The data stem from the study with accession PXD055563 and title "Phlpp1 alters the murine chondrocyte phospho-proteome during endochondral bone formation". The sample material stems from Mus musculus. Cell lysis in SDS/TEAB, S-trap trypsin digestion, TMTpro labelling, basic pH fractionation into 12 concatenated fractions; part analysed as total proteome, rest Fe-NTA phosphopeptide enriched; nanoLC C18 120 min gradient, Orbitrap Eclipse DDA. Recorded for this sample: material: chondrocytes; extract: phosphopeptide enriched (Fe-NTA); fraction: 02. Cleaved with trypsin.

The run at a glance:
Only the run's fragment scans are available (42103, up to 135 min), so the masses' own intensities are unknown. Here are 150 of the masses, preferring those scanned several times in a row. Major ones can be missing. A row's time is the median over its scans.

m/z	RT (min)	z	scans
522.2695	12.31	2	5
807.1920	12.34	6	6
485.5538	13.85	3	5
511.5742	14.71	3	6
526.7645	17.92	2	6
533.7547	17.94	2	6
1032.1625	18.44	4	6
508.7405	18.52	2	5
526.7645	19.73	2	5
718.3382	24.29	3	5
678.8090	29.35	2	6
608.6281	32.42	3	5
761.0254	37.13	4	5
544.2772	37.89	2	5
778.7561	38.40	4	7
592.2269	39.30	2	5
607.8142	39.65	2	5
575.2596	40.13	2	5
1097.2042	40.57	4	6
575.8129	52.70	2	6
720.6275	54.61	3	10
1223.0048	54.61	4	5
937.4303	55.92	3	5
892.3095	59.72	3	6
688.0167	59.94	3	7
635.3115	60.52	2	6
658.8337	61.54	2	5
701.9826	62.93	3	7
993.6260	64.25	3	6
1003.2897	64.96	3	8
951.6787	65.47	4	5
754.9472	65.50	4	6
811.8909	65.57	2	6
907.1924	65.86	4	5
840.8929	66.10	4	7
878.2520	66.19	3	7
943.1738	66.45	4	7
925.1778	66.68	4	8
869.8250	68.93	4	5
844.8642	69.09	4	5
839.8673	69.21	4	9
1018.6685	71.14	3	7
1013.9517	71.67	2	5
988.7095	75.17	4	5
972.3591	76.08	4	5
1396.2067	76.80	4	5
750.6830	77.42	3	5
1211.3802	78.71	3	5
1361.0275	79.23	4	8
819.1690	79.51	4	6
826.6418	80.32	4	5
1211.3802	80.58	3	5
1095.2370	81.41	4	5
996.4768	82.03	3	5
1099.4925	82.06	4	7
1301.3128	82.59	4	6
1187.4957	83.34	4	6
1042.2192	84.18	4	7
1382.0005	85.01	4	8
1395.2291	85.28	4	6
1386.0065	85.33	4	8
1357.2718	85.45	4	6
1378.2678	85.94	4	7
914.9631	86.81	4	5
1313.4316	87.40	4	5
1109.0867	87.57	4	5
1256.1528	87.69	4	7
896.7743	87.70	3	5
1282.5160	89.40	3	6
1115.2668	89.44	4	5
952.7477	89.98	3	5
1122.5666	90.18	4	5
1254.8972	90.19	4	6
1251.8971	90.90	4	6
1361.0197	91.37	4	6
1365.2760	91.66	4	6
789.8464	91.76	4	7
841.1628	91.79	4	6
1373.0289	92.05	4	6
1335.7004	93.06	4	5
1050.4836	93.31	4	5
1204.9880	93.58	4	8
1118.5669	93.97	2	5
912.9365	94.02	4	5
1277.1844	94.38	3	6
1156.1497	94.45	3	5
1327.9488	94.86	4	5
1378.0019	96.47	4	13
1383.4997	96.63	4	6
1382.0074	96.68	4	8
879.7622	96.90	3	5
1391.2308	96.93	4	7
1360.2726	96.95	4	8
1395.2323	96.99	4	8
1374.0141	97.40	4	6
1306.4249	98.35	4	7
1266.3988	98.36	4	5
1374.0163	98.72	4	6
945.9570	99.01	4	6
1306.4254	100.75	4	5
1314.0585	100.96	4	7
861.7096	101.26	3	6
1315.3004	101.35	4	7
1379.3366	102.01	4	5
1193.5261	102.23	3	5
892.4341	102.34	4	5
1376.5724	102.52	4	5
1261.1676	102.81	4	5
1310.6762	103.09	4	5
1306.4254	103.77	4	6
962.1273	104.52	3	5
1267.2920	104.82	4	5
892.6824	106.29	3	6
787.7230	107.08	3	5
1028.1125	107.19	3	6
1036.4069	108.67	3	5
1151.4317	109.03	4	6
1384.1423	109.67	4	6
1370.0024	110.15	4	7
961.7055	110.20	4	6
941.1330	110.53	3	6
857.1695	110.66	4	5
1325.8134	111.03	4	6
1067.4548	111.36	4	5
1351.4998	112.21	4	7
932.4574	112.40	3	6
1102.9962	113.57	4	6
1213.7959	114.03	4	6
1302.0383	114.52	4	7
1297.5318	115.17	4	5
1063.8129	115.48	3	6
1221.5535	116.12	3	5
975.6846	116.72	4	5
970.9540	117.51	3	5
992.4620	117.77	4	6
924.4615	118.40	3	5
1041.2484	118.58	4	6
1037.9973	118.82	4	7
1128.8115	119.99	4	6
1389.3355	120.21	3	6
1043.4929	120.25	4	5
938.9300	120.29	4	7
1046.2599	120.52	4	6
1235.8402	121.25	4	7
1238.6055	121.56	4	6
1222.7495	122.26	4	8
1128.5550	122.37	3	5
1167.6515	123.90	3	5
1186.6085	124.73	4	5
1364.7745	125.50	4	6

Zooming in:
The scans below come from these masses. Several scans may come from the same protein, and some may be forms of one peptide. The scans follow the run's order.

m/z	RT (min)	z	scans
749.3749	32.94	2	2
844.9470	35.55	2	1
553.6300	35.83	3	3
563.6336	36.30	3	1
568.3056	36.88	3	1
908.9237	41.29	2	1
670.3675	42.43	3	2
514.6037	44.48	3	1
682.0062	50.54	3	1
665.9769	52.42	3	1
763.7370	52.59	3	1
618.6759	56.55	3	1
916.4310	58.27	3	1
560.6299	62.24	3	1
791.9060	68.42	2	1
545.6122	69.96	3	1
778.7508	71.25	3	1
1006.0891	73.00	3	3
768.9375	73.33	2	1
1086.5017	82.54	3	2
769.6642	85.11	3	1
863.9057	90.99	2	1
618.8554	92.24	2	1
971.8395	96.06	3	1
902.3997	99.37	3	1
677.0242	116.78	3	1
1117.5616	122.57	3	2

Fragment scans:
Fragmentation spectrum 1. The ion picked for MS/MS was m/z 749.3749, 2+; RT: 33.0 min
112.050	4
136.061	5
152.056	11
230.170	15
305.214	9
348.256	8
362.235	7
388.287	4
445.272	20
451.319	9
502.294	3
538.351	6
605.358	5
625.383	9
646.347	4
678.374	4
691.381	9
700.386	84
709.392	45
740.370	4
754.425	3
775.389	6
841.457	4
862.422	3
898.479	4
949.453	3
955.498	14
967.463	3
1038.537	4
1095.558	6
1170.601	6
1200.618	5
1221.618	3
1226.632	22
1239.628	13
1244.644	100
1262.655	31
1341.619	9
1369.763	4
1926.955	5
Best candidate: (+304.21)-GT(+79.97)GGSESSK(+304.21), confident
Source protein: SUN domain-containing protein 2 (Sun2, Q8BJS4)
What each peak is:
tag ion	305.21
b1	362.24
b2-H3PO4	445.27
y1	451.32
b3-H3PO4	502.29
y2	538.35
y3	625.38
b5-H3PO4	646.35
precursor-H3PO4++	700.39
precursor-H2O++	740.37
y4	754.43
b6-H3PO4	775.39
y5	841.46
b7-H3PO4	862.42
y6	898.48
b8-H3PO4	949.45
y7	955.50
y8-H3PO4	1038.54

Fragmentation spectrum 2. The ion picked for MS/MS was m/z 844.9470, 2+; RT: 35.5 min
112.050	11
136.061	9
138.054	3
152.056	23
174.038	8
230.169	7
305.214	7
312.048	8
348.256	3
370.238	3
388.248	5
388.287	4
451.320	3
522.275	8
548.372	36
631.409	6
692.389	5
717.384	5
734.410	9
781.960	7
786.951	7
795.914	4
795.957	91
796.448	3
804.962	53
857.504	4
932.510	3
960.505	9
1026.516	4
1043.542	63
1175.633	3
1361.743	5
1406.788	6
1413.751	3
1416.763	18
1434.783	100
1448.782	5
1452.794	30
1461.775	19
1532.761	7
Best candidate: (+304.21)-SEGRPET(+79.97)PK(+304.21), confident
Source protein: Nipped-B-like protein (Nipbl, Q6KCD5)
What each peak is:
tag ion	305.21
y1	451.32
b7-H3PO4++	522.28
y2	548.37
y3-H3PO4	631.41
b4-NH3	717.38
b4	734.41
precursor-H3PO4++	795.96
y5-H3PO4	857.50
a6	932.51
b6	960.51
b7-H3PO4	1043.54

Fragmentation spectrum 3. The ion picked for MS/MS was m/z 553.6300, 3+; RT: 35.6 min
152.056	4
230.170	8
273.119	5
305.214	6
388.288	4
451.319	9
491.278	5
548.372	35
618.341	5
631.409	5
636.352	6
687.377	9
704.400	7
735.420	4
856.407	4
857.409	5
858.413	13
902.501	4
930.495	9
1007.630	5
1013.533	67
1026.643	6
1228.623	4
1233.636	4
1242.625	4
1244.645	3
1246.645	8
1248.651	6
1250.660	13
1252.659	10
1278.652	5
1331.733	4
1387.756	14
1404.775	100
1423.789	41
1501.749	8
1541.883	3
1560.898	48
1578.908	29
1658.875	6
Best candidate: (+304.21)-GEGRPET(+79.97)PK(+304.21), confident
Source protein: Nipped-B-like protein (Nipbl, Q6KCD5)
What each peak is:
tag ion	305.21
y1	451.32
b2	491.28
y2	548.37
y3-H3PO4	631.41
b4-NH3	687.38
b4	704.40
a6	902.50
b6	930.50
b7-H3PO4	1013.53
precursor	1658.88

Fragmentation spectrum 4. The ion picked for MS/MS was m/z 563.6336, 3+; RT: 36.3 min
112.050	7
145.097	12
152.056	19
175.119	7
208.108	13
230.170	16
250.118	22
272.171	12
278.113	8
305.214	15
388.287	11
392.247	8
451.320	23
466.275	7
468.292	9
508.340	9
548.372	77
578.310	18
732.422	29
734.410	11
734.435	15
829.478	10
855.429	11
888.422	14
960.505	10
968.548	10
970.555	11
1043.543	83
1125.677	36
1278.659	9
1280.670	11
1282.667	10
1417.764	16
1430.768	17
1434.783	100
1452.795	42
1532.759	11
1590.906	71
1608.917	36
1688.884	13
Same neutral mass as scan 2, in a different charge state. Shared peaks include scan 2's b4, b6, y1 and y2.
Best candidate: (+304.21)-SEGRPET(+79.97)PK(+304.21), confident
Source protein: Nipped-B-like protein (Nipbl, Q6KCD5)
What each peak is:
tag ion	305.21
b1	392.25
y1	451.32
y2	548.37
b3	578.31
b4	734.41
b6	960.51
b7-H3PO4	1043.54
precursor	1688.88

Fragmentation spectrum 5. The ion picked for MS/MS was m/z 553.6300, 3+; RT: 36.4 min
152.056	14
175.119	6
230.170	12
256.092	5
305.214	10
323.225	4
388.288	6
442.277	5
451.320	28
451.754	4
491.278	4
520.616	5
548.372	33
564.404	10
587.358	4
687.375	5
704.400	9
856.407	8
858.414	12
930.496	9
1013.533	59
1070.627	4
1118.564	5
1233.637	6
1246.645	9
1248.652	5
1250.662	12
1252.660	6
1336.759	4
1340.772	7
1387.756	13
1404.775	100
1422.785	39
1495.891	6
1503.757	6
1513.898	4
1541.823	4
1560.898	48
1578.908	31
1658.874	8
Same precursor as scan 3. Shared peaks include scan 3's b2, b4, b6, y1 and y2.
Best candidate: (+304.21)-GEGRPET(+79.97)PK(+304.21), confident
Source protein: Nipped-B-like protein (Nipbl, Q6KCD5)
What each peak is:
tag ion	305.21
y1	451.32
b2	491.28
y2	548.37
b4-NH3	687.38
b4	704.40
b6	930.50
b7-H3PO4	1013.53
y7-H3PO4	1070.63
precursor	1658.87

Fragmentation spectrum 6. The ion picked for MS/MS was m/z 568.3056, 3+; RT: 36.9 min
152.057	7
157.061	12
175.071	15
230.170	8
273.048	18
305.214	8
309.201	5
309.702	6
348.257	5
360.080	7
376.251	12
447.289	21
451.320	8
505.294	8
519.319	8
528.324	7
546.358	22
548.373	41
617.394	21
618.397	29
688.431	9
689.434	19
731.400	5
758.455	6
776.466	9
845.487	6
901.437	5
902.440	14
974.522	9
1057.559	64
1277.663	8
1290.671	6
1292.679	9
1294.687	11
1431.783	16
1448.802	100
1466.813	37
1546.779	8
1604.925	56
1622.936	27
Best candidate: (+304.21)-AESRPET(+79.97)PK(+304.21), confident
Source protein: Nipped-B-like protein (Nipbl, Q6KCD5)
What each peak is:
tag ion	305.21
a1	348.26
b1	376.25
y1	451.32
b2	505.29
y2	548.37
b4-NH3	731.40
b5	845.49
b6	974.52
b7-H3PO4	1057.56

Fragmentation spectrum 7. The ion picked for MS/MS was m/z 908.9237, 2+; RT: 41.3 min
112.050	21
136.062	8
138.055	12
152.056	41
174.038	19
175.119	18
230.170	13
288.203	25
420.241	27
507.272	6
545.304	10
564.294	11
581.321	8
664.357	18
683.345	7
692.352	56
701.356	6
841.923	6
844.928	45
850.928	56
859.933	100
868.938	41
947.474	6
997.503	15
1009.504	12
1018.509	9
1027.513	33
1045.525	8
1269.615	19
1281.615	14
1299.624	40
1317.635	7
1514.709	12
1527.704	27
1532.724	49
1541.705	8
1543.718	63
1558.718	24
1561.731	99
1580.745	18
Best candidate: (+304.21)-DSGQPGTASS(+79.97)QELR, tentative; alternatively (+304.21)-DSGQPGTAS(+79.97)SQELR, tentative
Too few site-determining ions to place the modification firmly.
Source protein: Leucine-rich repeats and immunoglobulin-like domains protein 1 (Lrig1, P70193)
What each peak is under the best match:
y1	175.12
y2	288.20
b1	420.24
b2	507.27
y4	545.30
b3	564.29
a4	664.36
b4	692.35
y6-H3PO4	701.36
precursor-H3PO4++	859.93
b7	947.47
b8	1018.51
y10-H3PO4	1027.51
y13-H3PO4	1299.62

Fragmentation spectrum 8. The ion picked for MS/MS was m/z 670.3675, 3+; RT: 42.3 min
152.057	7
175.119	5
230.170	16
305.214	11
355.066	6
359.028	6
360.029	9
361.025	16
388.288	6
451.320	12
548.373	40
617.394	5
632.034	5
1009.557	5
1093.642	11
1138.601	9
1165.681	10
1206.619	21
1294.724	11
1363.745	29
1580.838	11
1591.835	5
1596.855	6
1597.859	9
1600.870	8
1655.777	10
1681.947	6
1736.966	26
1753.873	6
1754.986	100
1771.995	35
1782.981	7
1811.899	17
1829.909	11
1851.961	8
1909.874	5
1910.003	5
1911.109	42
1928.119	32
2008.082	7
Best candidate: (+304.21)-K(+304.21)NENAES(+79.97)PK(+304.21), confident
Source protein: RNA-binding protein 28 (Rbm28, Q8CGC6)
What each peak is:
tag ion	305.21
y1	451.32
y2	548.37
y3-H3PO4	617.39
b5	1165.68
b6	1294.72
b7-H3PO4	1363.75

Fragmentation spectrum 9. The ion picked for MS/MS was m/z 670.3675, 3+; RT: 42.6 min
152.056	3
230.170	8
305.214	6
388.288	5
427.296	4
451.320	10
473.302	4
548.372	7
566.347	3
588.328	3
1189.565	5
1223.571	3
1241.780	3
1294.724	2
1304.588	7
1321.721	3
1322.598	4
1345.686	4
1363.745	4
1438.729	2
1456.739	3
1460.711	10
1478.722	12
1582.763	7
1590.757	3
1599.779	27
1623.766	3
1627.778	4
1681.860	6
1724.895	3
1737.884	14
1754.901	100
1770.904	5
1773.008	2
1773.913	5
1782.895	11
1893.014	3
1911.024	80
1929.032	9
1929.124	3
Same precursor as scan 8 and at about the same time. Shared peaks include that scan's b6, y1 and y2.
Best candidate: (+304.21)-K(+304.21)NENAES(+79.97)PK(+304.21), fairly confident
Source protein: RNA-binding protein 28 (Rbm28, Q8CGC6)
What each peak is:
tag ion	305.21
y1	451.32
y2	548.37
b6	1294.72
b7-H3PO4	1363.75

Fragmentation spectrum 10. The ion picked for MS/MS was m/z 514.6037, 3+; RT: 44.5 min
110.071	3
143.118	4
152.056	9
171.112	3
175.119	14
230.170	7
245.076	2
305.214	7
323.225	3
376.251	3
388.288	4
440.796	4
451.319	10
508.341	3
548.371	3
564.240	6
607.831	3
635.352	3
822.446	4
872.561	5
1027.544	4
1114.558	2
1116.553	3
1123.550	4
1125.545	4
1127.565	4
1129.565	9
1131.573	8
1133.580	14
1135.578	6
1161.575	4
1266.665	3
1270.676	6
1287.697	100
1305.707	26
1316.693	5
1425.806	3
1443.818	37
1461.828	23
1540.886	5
Best candidate: (+304.21)-K(+304.21)GNY(+79.97)SER, doubtful; alternatively (+304.21)-K(+304.21)GNYS(+79.97)ER, doubtful
Too few site-determining ions to place the modification firmly.
Source protein: Histone H2A type 1-B (H2ac4, C0HKE1) (or a close relative), if the peptide is right
What each peak is under the best match:
y1	175.12
tag ion	305.21
b4-H2O	1133.58

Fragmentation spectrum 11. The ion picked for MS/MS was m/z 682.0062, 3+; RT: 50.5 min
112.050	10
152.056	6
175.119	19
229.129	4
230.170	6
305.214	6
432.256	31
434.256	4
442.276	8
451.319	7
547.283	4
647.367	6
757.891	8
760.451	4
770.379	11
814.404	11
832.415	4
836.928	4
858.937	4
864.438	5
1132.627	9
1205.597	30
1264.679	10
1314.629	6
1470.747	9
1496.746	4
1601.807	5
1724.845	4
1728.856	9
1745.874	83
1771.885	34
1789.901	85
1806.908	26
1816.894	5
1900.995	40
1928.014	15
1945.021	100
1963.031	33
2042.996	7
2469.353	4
Best candidate: (+304.21)-TGPSLSERPTS(+79.97)DSVAR, tentative; alternatively (+304.21)-TGPSLS(+79.97)ERPTSDSVAR, doubtful; alternatively (+304.21)-TGPSLSERPT(+79.97)SDSVAR, doubtful
Too few site-determining ions to place the modification firmly.
Source protein: Ras association domain-containing protein 8 (Rassf8, Q8CJ96)
What each peak is under the best match:
y1	175.12
y2-NH3	229.13
tag ion	305.21
y4	432.26
y5	547.28
b4	647.37
b12-H3PO4++	757.89
b5	760.45
y8-H3PO4	814.40
b8	1132.63
b13-H3PO4	1601.81

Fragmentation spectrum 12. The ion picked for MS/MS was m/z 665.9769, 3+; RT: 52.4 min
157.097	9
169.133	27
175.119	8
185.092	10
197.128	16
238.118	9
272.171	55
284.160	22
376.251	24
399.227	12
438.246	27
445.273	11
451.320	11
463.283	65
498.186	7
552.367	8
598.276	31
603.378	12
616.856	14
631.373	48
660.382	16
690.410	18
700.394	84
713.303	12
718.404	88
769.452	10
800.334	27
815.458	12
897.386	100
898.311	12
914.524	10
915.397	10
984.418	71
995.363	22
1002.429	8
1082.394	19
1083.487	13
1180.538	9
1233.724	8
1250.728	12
Best candidate: (+304.21)-ASPASPVSPSDC(+57.02)PS(+79.97)PR, confident
Source protein: SAM and SH3 domain-containing protein 1 (Sash1, P59808)
What each peak is:
internal-SP-CO	157.10
internal-PV-CO	169.13
y1	175.12
internal-SP	185.09
internal-PV	197.13
y2	272.17
internal-SPV	284.16
b1	376.25
y4-H3PO4	438.25
b2-H2O	445.27
b2	463.28
y8++	498.19
y5-H3PO4	598.28
a4	603.38
b4	631.37
a5	690.41
b5-H2O	700.39
y6-H3PO4	713.30
b5	718.40
y7-H3PO4	800.33
b6	815.46
y8-H3PO4	897.39
y7	898.31
b7	914.52
y9-H3PO4	984.42
y8	995.36
y9	1082.39
y10-H3PO4	1083.49
y11-H3PO4	1180.54

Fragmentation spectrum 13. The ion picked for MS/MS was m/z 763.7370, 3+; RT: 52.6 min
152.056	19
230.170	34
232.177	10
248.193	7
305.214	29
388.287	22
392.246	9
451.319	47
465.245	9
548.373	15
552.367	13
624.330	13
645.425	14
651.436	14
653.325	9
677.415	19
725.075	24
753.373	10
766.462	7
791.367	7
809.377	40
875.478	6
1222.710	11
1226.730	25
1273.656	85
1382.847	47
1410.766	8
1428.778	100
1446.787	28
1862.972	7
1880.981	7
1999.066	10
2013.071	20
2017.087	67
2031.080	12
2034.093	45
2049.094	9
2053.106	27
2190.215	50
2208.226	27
Best candidate: (+304.21)-C(+57.02)STSS(+79.97)PSK(+304.21)DVTK(+304.21), fairly confident; alternatively (+304.21)-C(+57.02)STS(+79.97)SPSK(+304.21)DVTK(+304.21), doubtful
Too few site-determining ions to place the modification firmly.
Source protein: Centrosomal protein of 170 kDa (Cep170, Q6A065)
What each peak is under the best match:
tag ion	305.21
y1	451.32
b1	465.25
y2	552.37
y3	651.44
b3	653.33
b8-H2O++	753.37
y4	766.46
b5-H3PO4	809.38
y7	1382.85

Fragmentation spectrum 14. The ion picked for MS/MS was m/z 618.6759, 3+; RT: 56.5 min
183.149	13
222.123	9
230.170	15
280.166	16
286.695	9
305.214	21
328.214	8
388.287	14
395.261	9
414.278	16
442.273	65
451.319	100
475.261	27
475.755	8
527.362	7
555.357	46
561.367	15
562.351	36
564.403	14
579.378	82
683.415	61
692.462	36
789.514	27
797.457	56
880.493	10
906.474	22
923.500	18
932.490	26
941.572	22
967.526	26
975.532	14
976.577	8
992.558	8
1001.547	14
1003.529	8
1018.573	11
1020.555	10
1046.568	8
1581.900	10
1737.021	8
Best candidate: (+304.21)-HLQNTS(+79.97)PLQK(+304.21), fairly confident; alternatively (+304.21)-HLQNT(+79.97)SPLQK(+304.21), doubtful
Too few site-determining ions to place the modification firmly.
Source protein: Protein TASOR 2 (Tasor2, Q5DTT3)
What each peak is under the best match:
tag ion	305.21
y4++	395.26
a1	414.28
b1	442.27
y1	451.32
a2	527.36
b2	555.36
y2-H2O	561.37
y2-NH3	562.35
y2	579.38
b3	683.42
y3	692.46
y4	789.51
b4	797.46
b5-H2O	880.49
b6-H3PO4	967.53

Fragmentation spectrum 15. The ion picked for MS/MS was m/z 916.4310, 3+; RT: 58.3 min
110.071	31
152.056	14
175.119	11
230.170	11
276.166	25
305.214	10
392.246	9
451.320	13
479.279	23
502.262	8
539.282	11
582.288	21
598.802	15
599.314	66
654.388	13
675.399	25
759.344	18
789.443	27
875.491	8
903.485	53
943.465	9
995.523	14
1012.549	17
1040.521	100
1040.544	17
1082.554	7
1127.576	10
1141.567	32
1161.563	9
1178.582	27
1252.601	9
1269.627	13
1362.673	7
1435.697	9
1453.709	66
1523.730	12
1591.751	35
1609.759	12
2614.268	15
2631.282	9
Best candidate: (+304.21)-SSPVNNHSS(+79.97)PSQTPALC(+57.02)PPETR, confident
Source protein: Centrosomal protein of 170 kDa (Cep170, Q6A065)
What each peak is:
imm H	110.07
y1	175.12
y2	276.17
tag ion	305.21
b1	392.25
b2	479.28
y4	502.26
y5-NH3	582.29
b9-H3PO4++	598.80
y5	599.31
b4	675.40
y6	759.34
b5	789.44
a6	875.49
b6	903.49
y8	943.47
a7	1012.55
y9	1040.52
b7	1040.54
b8	1127.58
y10	1141.57
y11-NH3	1252.60
y11	1269.63
y13-H2O	1435.70
y13	1453.71

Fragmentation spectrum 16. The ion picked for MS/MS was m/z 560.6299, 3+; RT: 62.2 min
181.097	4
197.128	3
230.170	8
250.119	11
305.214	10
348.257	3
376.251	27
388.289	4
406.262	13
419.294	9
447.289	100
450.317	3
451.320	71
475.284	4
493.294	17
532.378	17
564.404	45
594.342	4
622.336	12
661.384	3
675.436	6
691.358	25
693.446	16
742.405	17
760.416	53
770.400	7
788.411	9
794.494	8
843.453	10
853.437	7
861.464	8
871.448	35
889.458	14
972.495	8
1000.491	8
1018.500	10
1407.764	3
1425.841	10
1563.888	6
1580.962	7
Best candidate: (+304.21)-TSES(+79.97)PTELK(+304.21), confident
Source protein: Rho guanine nucleotide exchange factor 28 (Arhgef28, P97433)
What each peak is:
tag ion	305.21
b1	406.26
y1	451.32
b2-H2O	475.28
b2	493.29
y2	564.40
a3	594.34
b3	622.34
y3-H2O	675.44
b4-H3PO4	691.36
y3	693.45
b5-H3PO4	788.41
y4	794.49
b6-H3PO4	889.46
b7-H3PO4	1018.50

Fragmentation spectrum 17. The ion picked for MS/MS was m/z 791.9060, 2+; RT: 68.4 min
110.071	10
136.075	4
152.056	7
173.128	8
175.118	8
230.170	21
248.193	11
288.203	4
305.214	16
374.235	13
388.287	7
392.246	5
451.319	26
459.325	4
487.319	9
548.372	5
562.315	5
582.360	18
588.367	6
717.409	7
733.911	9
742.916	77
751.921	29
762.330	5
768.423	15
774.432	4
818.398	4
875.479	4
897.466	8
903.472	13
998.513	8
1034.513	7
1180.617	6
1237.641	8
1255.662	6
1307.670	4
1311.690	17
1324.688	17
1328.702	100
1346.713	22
Best candidate: (+304.21)-S(+79.97)LTEGEMK(+304.21), fairly confident; alternatively (+304.21)-SLT(+79.97)EGEMK(+304.21), doubtful
Too few site-determining ions to place the modification firmly.
Source protein: SAM and SH3 domain-containing protein 1 (Sash1, P59808)
What each peak is under the best match:
tag ion	305.21
y1	451.32
b2-H3PO4	487.32
y2	582.36
b3-H3PO4	588.37
b4-H3PO4	717.41
precursor-H3PO4++	742.92
y4	768.42
b5-H3PO4	774.43
y5	897.47
b6-H3PO4	903.47
y6	998.51
b7-H3PO4	1034.51

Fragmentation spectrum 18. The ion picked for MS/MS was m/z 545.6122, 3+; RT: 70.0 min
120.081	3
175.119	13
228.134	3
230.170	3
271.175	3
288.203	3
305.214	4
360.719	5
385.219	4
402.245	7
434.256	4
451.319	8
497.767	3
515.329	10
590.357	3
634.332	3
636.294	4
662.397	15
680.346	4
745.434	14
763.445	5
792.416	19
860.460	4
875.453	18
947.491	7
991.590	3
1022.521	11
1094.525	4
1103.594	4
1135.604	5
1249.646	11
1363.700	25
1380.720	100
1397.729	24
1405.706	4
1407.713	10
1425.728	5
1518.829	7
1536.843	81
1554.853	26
Best candidate: (+304.21)-ERSDT(+79.97)FINLR, fairly confident; alternatively (+304.21)-ERS(+79.97)DTFINLR, doubtful
Too few site-determining ions to place the modification firmly.
Source protein: Calpain-2 catalytic subunit (Capn2, O08529)
What each peak is under the best match:
imm F	120.08
y1	175.12
y2-NH3	271.18
y2	288.20
tag ion	305.21
y3-NH3	385.22
y3	402.25
b1	434.26
y4	515.33
b2	590.36
y5	662.40
y6-H3PO4	745.43
b4	792.42
y7-H3PO4	860.46
b5-H3PO4	875.45
y8-H3PO4	947.49
b6-H3PO4	1022.52
y9-H3PO4	1103.59
b7-H3PO4	1135.60
b8-H3PO4	1249.65

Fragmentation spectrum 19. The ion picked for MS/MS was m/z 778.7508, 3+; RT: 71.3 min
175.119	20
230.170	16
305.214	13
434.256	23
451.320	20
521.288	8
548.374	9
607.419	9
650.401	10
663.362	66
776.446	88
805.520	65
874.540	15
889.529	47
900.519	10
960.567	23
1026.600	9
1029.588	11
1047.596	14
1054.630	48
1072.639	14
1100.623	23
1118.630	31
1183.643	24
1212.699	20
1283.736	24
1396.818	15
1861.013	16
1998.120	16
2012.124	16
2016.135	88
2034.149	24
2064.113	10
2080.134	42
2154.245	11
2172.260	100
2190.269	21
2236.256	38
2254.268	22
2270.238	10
Best candidate: (+304.21)-ESAALLASAPM(+15.99)S(+79.97)PTK(+304.21)R, confident
Source protein: Sodium channel modifier 1 (Scnm1, Q8K136)
What each peak is:
y1	175.12
tag ion	305.21
b1	434.26
b2	521.29
y2	607.42
b4	663.36
b5	776.45
y4	805.52
y5-H3PO4	874.54
b6	889.53
b7	960.57
b8-H2O	1029.59
b8	1047.60
b9-H2O	1100.62
b9	1118.63

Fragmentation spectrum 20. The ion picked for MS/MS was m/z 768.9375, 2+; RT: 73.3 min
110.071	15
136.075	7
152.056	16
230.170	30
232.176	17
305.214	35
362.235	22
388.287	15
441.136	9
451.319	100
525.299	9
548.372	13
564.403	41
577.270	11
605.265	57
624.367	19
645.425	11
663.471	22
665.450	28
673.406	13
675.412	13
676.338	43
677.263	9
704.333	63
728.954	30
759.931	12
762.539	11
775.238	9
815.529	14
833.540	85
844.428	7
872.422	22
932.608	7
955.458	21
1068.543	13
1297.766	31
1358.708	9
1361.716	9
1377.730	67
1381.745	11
Best candidate: (+304.21)-GY(+79.97)VPATIK(+304.21), confident
Source protein: Single transducer and activator of transcription 6B (F8RL26)
What each peak is:
imm Y	136.08
tag ion	305.21
b1	362.24
y1	451.32
y2	564.40
a2	577.27
b2	605.27
y3	665.45
a3	676.34
b3	704.33
precursor-H2O++	759.93
y5-H2O	815.53
y5	833.54
a5	844.43
b5	872.42
y6	932.61
b6-H2O	955.46
b7-H2O	1068.54

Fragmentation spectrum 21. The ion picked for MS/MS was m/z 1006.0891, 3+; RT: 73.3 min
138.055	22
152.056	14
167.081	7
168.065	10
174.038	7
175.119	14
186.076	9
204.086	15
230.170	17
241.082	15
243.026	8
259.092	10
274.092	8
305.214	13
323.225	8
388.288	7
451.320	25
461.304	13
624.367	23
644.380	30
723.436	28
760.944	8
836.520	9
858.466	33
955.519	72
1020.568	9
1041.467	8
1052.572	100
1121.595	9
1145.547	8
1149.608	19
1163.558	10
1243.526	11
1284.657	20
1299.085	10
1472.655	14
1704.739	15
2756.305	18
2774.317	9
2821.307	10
Best candidate: (+304.21)-NRS(+79.97)PSDSDM(+15.99)EDYS(+79.97)PPPSLSEVAR, fairly confident
Source protein: Nipped-B-like protein (Nipbl, Q6KCD5)
What each peak is:
y1	175.12
tag ion	305.21
b3-H3PO4	644.38
y8	858.47
y9	955.52
b6	1041.47
y10	1052.57
y11-H3PO4	1121.60
b8-H3PO4	1145.55
b8	1243.53
y12-H3PO4	1284.66

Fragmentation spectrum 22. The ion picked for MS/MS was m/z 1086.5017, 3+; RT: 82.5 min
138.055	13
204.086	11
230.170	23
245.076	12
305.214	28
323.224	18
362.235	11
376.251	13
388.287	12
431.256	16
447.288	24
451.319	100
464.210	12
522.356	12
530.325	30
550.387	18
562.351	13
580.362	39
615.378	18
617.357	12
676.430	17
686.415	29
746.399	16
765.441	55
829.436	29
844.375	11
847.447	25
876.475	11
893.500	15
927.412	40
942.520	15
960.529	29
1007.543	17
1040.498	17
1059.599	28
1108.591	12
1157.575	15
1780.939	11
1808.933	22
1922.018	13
Best candidate: (+304.21)-GS(+79.97)VSETIVIDDEEDM(+15.99)ETNQGQEK(+304.21), confident
Source protein: Zinc finger MYM-type protein 2 (Zmym2, Q9CU65)
What each peak is:
internal-DE	245.08
tag ion	305.21
b1	362.24
b2-H3PO4	431.26
y1	451.32
b3-H3PO4	530.33
y2-H2O	562.35
y2	580.36
b4-H3PO4	617.36
b5-H3PO4	746.40
y4	765.44
b5	844.38
b6-H3PO4	847.45
y5-NH3	876.48
y5	893.50
b6-H2O	927.41
b7-H3PO4	960.53
y6	1007.54
b7-H2O	1040.50
b8-H3PO4	1059.60
y7	1108.59
b8	1157.58

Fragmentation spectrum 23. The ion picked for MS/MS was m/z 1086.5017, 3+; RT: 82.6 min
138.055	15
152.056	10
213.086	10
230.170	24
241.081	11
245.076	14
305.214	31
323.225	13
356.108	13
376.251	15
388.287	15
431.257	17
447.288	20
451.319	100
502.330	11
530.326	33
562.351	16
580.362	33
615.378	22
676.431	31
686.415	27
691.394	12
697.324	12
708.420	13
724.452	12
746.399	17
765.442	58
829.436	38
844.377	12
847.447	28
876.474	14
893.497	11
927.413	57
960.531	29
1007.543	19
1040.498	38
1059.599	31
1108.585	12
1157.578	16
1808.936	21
Same precursor as scan 22 and at about the same time. Recurring here: scan 22's b5, b8, y1, y2, y4, y5, y6 and y7.
Best candidate: (+304.21)-GS(+79.97)VSETIVIDDEEDM(+15.99)ETNQGQEK(+304.21), confident
Source protein: Zinc finger MYM-type protein 2 (Zmym2, Q9CU65)
What each peak is:
internal-DE	245.08
tag ion	305.21
b2-H3PO4	431.26
y1	451.32
b3-H3PO4	530.33
y2-H2O	562.35
y2	580.36
y3-NH3	691.39
b4-H2O	697.32
y3	708.42
b5-H3PO4	746.40
y4	765.44
b5	844.38
b6-H3PO4	847.45
y5-NH3	876.47
y5	893.50
b6-H2O	927.41
b7-H3PO4	960.53
y6	1007.54
b7-H2O	1040.50
b8-H3PO4	1059.60
y7	1108.59
b8	1157.58

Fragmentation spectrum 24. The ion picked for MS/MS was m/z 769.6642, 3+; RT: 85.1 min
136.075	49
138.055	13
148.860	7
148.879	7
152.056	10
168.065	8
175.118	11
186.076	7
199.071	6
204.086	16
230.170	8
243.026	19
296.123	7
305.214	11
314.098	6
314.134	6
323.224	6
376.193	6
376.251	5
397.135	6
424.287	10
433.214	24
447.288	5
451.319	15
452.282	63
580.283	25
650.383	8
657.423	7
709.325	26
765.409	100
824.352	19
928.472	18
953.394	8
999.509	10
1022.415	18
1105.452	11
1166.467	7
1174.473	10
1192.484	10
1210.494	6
Best candidate: (+304.21)-FPTDYASTS(+79.97)EDEFGSNR, fairly confident; alternatively (+304.21)-FPTDYAS(+79.97)TSEDEFGSNR, doubtful; alternatively (+304.21)-FPTDYAST(+79.97)SEDEFGSNR, doubtful
Too few site-determining ions to place the modification firmly.
Source protein: Centrosomal protein of 170 kDa (Cep170, Q6A065)
What each peak is under the best match:
imm Y	136.08
y1	175.12
internal-PTD-H2O	296.12
tag ion	305.21
internal-PTD	314.13
y3	376.19
a1	424.29
y4	433.21
b1	452.28
y5	580.28
b3	650.38
y6	709.33
b4	765.41
y7	824.35
b5	928.47
y8	953.39
b6	999.51
y9-H3PO4	1022.42
y11-H3PO4	1210.49

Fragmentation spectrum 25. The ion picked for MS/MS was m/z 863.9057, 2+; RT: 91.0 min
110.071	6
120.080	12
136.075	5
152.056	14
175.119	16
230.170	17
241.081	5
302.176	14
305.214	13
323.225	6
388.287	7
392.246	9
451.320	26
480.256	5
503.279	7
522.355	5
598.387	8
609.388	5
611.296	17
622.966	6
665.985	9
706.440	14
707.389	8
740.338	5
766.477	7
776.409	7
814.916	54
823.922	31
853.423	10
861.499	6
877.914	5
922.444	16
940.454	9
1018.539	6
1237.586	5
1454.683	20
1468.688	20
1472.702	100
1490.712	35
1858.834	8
Best candidate: (+304.21)-SSLDS(+79.97)IEMAYAR, confident
Source protein: Nuclear pore complex protein Nup93 (Nup93, Q8BJ71)
What each peak is:
imm Y	136.08
y1	175.12
tag ion	305.21
b1	392.25
y4	480.26
y5	611.30
b4	707.39
y6	740.34
b5-H3PO4	776.41
precursor-H3PO4++	814.92
y7	853.42
y8-H3PO4	922.44
b7-H3PO4	1018.54
y11-H3PO4	1237.59

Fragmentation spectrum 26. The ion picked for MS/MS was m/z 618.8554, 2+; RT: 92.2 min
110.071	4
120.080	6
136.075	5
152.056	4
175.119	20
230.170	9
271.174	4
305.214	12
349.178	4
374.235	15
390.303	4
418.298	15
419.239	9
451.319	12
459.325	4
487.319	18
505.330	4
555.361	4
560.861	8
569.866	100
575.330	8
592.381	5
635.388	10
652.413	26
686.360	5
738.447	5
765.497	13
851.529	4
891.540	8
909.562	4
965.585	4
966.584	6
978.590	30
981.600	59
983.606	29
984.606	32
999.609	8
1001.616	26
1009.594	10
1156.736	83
Best candidate: (+304.21)-S(+79.97)LPPGLLR, confident
Source protein: cGMP-inhibited 3',5'-cyclic phosphodiesterase 3A (Pde3a, Q9Z0X4)
What each peak is:
y1	175.12
y2-NH3	271.17
tag ion	305.21
b2-H3PO4	487.32
y5	555.36
precursor-H3PO4++	569.87
y6-NH3	635.39
y6	652.41
b5-H3PO4	738.45
y7	765.50
b6-H3PO4	851.53

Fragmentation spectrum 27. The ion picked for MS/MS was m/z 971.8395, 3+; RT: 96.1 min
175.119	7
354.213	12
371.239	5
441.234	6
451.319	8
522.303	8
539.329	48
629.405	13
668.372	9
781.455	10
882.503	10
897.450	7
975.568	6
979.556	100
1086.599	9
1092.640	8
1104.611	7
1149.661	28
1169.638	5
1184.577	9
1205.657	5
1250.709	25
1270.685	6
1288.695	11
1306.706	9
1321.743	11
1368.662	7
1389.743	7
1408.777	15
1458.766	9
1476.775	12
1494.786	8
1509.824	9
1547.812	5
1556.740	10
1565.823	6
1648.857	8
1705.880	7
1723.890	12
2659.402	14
Best candidate: (+304.21)-RVS(+79.97)STWTTTTSATGLPTLEPAPVR, leaning; alternatively (+304.21)-RVSS(+79.97)TWTTTTSATGLPTLEPAPVR, doubtful; alternatively (+304.21)-RVSST(+79.97)WTTTTSATGLPTLEPAPVR, doubtful
Too few site-determining ions to place the modification firmly.
Source protein: cGMP-inhibited 3',5'-cyclic phosphodiesterase 3A (Pde3a, Q9Z0X4)
What each peak is under the best match:
y1	175.12
y3-NH3	354.21
y3	371.24
internal-PTLE	441.23
y5-NH3	522.30
y5	539.33
b3-H3PO4	629.41
y6	668.37
y7	781.46
y8	882.50
b5-H2O	897.45
y9	979.56
y10	1092.64
b7-H3PO4	1104.61
y11	1149.66
b7-H2O	1184.58
b8-H3PO4	1205.66
y12	1250.71
b9-H3PO4	1306.71
y13	1321.74
y14	1408.78
b11-H3PO4	1494.79
y15	1509.82
b12-H3PO4	1565.82
b14-H3PO4	1723.89

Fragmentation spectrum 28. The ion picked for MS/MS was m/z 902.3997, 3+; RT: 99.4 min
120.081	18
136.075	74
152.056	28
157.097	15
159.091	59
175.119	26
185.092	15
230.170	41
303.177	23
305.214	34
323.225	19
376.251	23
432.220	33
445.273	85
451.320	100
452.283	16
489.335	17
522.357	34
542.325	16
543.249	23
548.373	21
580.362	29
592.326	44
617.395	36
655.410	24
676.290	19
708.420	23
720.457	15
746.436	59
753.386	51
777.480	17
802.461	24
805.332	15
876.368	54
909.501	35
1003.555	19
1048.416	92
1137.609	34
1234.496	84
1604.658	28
Best candidate: (+304.21)-GT(+79.97)PLYGQPSWWGDAEEDEQR, confident
Source protein: Centrosomal protein of 170 kDa (Cep170, Q6A065)
What each peak is:
imm Y	136.08
internal-PS-CO	157.10
imm W	159.09
y1	175.12
internal-PS	185.09
y2	303.18
tag ion	305.21
y3	432.22
b2-H3PO4	445.27
b3-H3PO4	542.33
b2	543.25
b4-H3PO4	655.41
y5	676.29
b4	753.39
y6	805.33
y7	876.37
b7-H3PO4	1003.56
y9	1048.42
y10	1234.50
y13	1604.66

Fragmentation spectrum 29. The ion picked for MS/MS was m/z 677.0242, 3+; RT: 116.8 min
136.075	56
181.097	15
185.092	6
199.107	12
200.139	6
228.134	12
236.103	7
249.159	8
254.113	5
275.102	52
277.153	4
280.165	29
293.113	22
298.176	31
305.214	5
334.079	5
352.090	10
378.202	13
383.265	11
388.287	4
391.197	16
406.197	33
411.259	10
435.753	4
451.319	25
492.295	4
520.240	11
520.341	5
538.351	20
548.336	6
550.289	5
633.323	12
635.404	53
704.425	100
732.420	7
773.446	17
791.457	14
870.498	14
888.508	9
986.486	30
Best candidate: (+42.01)-SYINLPTVLPSS(+79.97)PSK(+304.21), fairly confident
Source protein: Thymidine kinase, cytosolic (Tk1, P04184)
What each peak is:
imm Y	136.08
internal-PT-H2O	181.10
internal-PS	185.09
internal-PT	199.11
internal-IN-CO	200.14
internal-IN	228.13
internal-YI-CO	249.16
b2-H2O	275.10
internal-YI	277.15
internal-PTV-H2O	280.17
b2	293.11
internal-PTV	298.18
tag ion	305.21
internal-PSS(+79.97)-H2O	334.08
internal-PSS(+79.97)	352.09
a3	378.20
internal-YIN	391.20
b3	406.20
internal-LPTV	411.26
y1	451.32
b4	520.24
y2-H2O	520.34
y2	538.35
y7++	550.29
b5	633.32
y3	635.40
y4-H3PO4	704.43
y5-H3PO4	791.46
y6-H3PO4	888.51
y6	986.49

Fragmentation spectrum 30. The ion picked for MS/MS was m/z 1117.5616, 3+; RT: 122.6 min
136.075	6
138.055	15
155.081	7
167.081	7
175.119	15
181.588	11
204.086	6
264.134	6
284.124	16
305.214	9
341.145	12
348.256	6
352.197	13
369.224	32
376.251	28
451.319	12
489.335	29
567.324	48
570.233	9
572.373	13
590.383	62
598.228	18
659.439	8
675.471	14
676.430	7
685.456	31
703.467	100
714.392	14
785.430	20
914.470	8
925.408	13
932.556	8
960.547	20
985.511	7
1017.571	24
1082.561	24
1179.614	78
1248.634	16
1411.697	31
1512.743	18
Best candidate: (+304.21)-AITLPC(+57.02)GPGEVLDLTYS(+79.97)PPAEAFPTPPR, confident
Source protein: Protein strawberry notch homolog 2 (Sbno2, Q7TNB8)
What each peak is:
imm Y	136.08
internal-GP	155.08
y1	175.12
internal-PGE	284.12
tag ion	305.21
internal-GPGE	341.15
a1	348.26
y3-NH3	352.20
y3	369.22
b1	376.25
b2	489.34
y5	567.32
b3-H2O	572.37
b3	590.38
internal-PC(+57.02)GPGE	598.23
a4	675.47
b4-H2O	685.46
b4	703.47
y6	714.39
y7	785.43
y8	914.47
a6	932.56
b6	960.55
y9	985.51
b7	1017.57
y10	1082.56
y11	1179.61
y12-H3PO4	1248.63
y13-H3PO4	1411.70
y14-H3PO4	1512.74

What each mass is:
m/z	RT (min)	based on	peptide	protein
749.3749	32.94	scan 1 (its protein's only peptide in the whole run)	(+304.21)-GT(+79.97)GGSESSK(+304.21)	Sun2 (rests on one peptide)
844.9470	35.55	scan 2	(+304.21)-SEGRPET(+79.97)PK(+304.21)	Nipbl
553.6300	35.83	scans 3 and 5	(+304.21)-GEGRPET(+79.97)PK(+304.21)	Nipbl
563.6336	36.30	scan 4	(+304.21)-SEGRPET(+79.97)PK(+304.21)	Nipbl
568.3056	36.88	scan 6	(+304.21)-AESRPET(+79.97)PK(+304.21)	Nipbl
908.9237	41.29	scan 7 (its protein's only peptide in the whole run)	(+304.21)-DSGQPGTASS(+79.97)QELR (site uncertain)	Lrig1 (rests on one peptide)
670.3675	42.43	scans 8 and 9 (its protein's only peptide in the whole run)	(+304.21)-K(+304.21)NENAES(+79.97)PK(+304.21)	Rbm28 (rests on one peptide)
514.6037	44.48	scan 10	(+304.21)-K(+304.21)GNY(+79.97)SER (only a guess)	H2ac4 (or a close relative), if the peptide is right
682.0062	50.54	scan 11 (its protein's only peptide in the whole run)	(+304.21)-TGPSLSERPTS(+79.97)DSVAR (site uncertain)	Rassf8 (rests on one peptide)
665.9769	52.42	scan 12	(+304.21)-ASPASPVSPSDC(+57.02)PS(+79.97)PR	Sash1
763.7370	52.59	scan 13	(+304.21)-C(+57.02)STSS(+79.97)PSK(+304.21)DVTK(+304.21) (site uncertain)	Cep170
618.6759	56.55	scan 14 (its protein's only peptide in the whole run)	(+304.21)-HLQNTS(+79.97)PLQK(+304.21) (site uncertain)	Tasor2 (rests on one peptide)
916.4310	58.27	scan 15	(+304.21)-SSPVNNHSS(+79.97)PSQTPALC(+57.02)PPETR	Cep170
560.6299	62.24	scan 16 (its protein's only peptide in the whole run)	(+304.21)-TSES(+79.97)PTELK(+304.21)	Arhgef28 (rests on one peptide)
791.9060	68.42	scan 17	(+304.21)-S(+79.97)LTEGEMK(+304.21) (site uncertain)	Sash1
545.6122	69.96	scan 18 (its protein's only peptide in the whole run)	(+304.21)-ERSDT(+79.97)FINLR (site uncertain)	Capn2 (rests on one peptide)
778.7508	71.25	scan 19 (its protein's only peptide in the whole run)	(+304.21)-ESAALLASAPM(+15.99)S(+79.97)PTK(+304.21)R	Scnm1 (rests on one peptide)
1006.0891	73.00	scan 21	(+304.21)-NRS(+79.97)PSDSDM(+15.99)EDYS(+79.97)PPPSLSEVAR	Nipbl
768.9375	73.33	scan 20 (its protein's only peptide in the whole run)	(+304.21)-GY(+79.97)VPATIK(+304.21)	Single transducer and activator of transcription 6B (F8RL26) (rests on one peptide)
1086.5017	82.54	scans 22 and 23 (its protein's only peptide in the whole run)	(+304.21)-GS(+79.97)VSETIVIDDEEDM(+15.99)ETNQGQEK(+304.21)	Zmym2 (rests on one peptide)
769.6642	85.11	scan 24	(+304.21)-FPTDYASTS(+79.97)EDEFGSNR (site uncertain)	Cep170
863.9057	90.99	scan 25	(+304.21)-SSLDS(+79.97)IEMAYAR	Nup93
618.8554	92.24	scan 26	(+304.21)-S(+79.97)LPPGLLR	Pde3a
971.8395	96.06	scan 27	(+304.21)-RVS(+79.97)STWTTTTSATGLPTLEPAPVR (site uncertain)	Pde3a
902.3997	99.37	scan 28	(+304.21)-GT(+79.97)PLYGQPSWWGDAEEDEQR	Cep170
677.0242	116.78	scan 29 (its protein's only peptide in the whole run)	(+42.01)-SYINLPTVLPSS(+79.97)PSK(+304.21)	Tk1 (rests on one peptide)
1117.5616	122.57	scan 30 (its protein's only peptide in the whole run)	(+304.21)-AITLPC(+57.02)GPGEVLDLTYS(+79.97)PPAEAFPTPPR	Sbno2 (rests on one peptide)

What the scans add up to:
- Scans 2, 3, 4, 5, 6 and 21: 4 peptides of Nipped-B-like protein (Nipbl, Q6KCD5). These scans cover residues 707-715, 718-726, 751-759 and 1142-1164 of its 2798 residues.
- Scans 12 and 17: 2 peptides of SAM and SH3 domain-containing protein 1 (Sash1, P59808). These scans cover residues 380-387 and 1007-1022 of its 1230 residues.
- Scans 13, 15, 24 and 28: 4 peptides of Centrosomal protein of 170 kDa (Cep170, Q6A065). These scans cover residues 172-191, 959-970, 1223-1239 and 1521-1542 of its 1588 residues.
- Scans 26 and 27: 2 peptides of cGMP-inhibited 3',5'-cyclic phosphodiesterase 3A (Pde3a, Q9Z0X4). These scans cover residues 425-456 of its 1141 residues.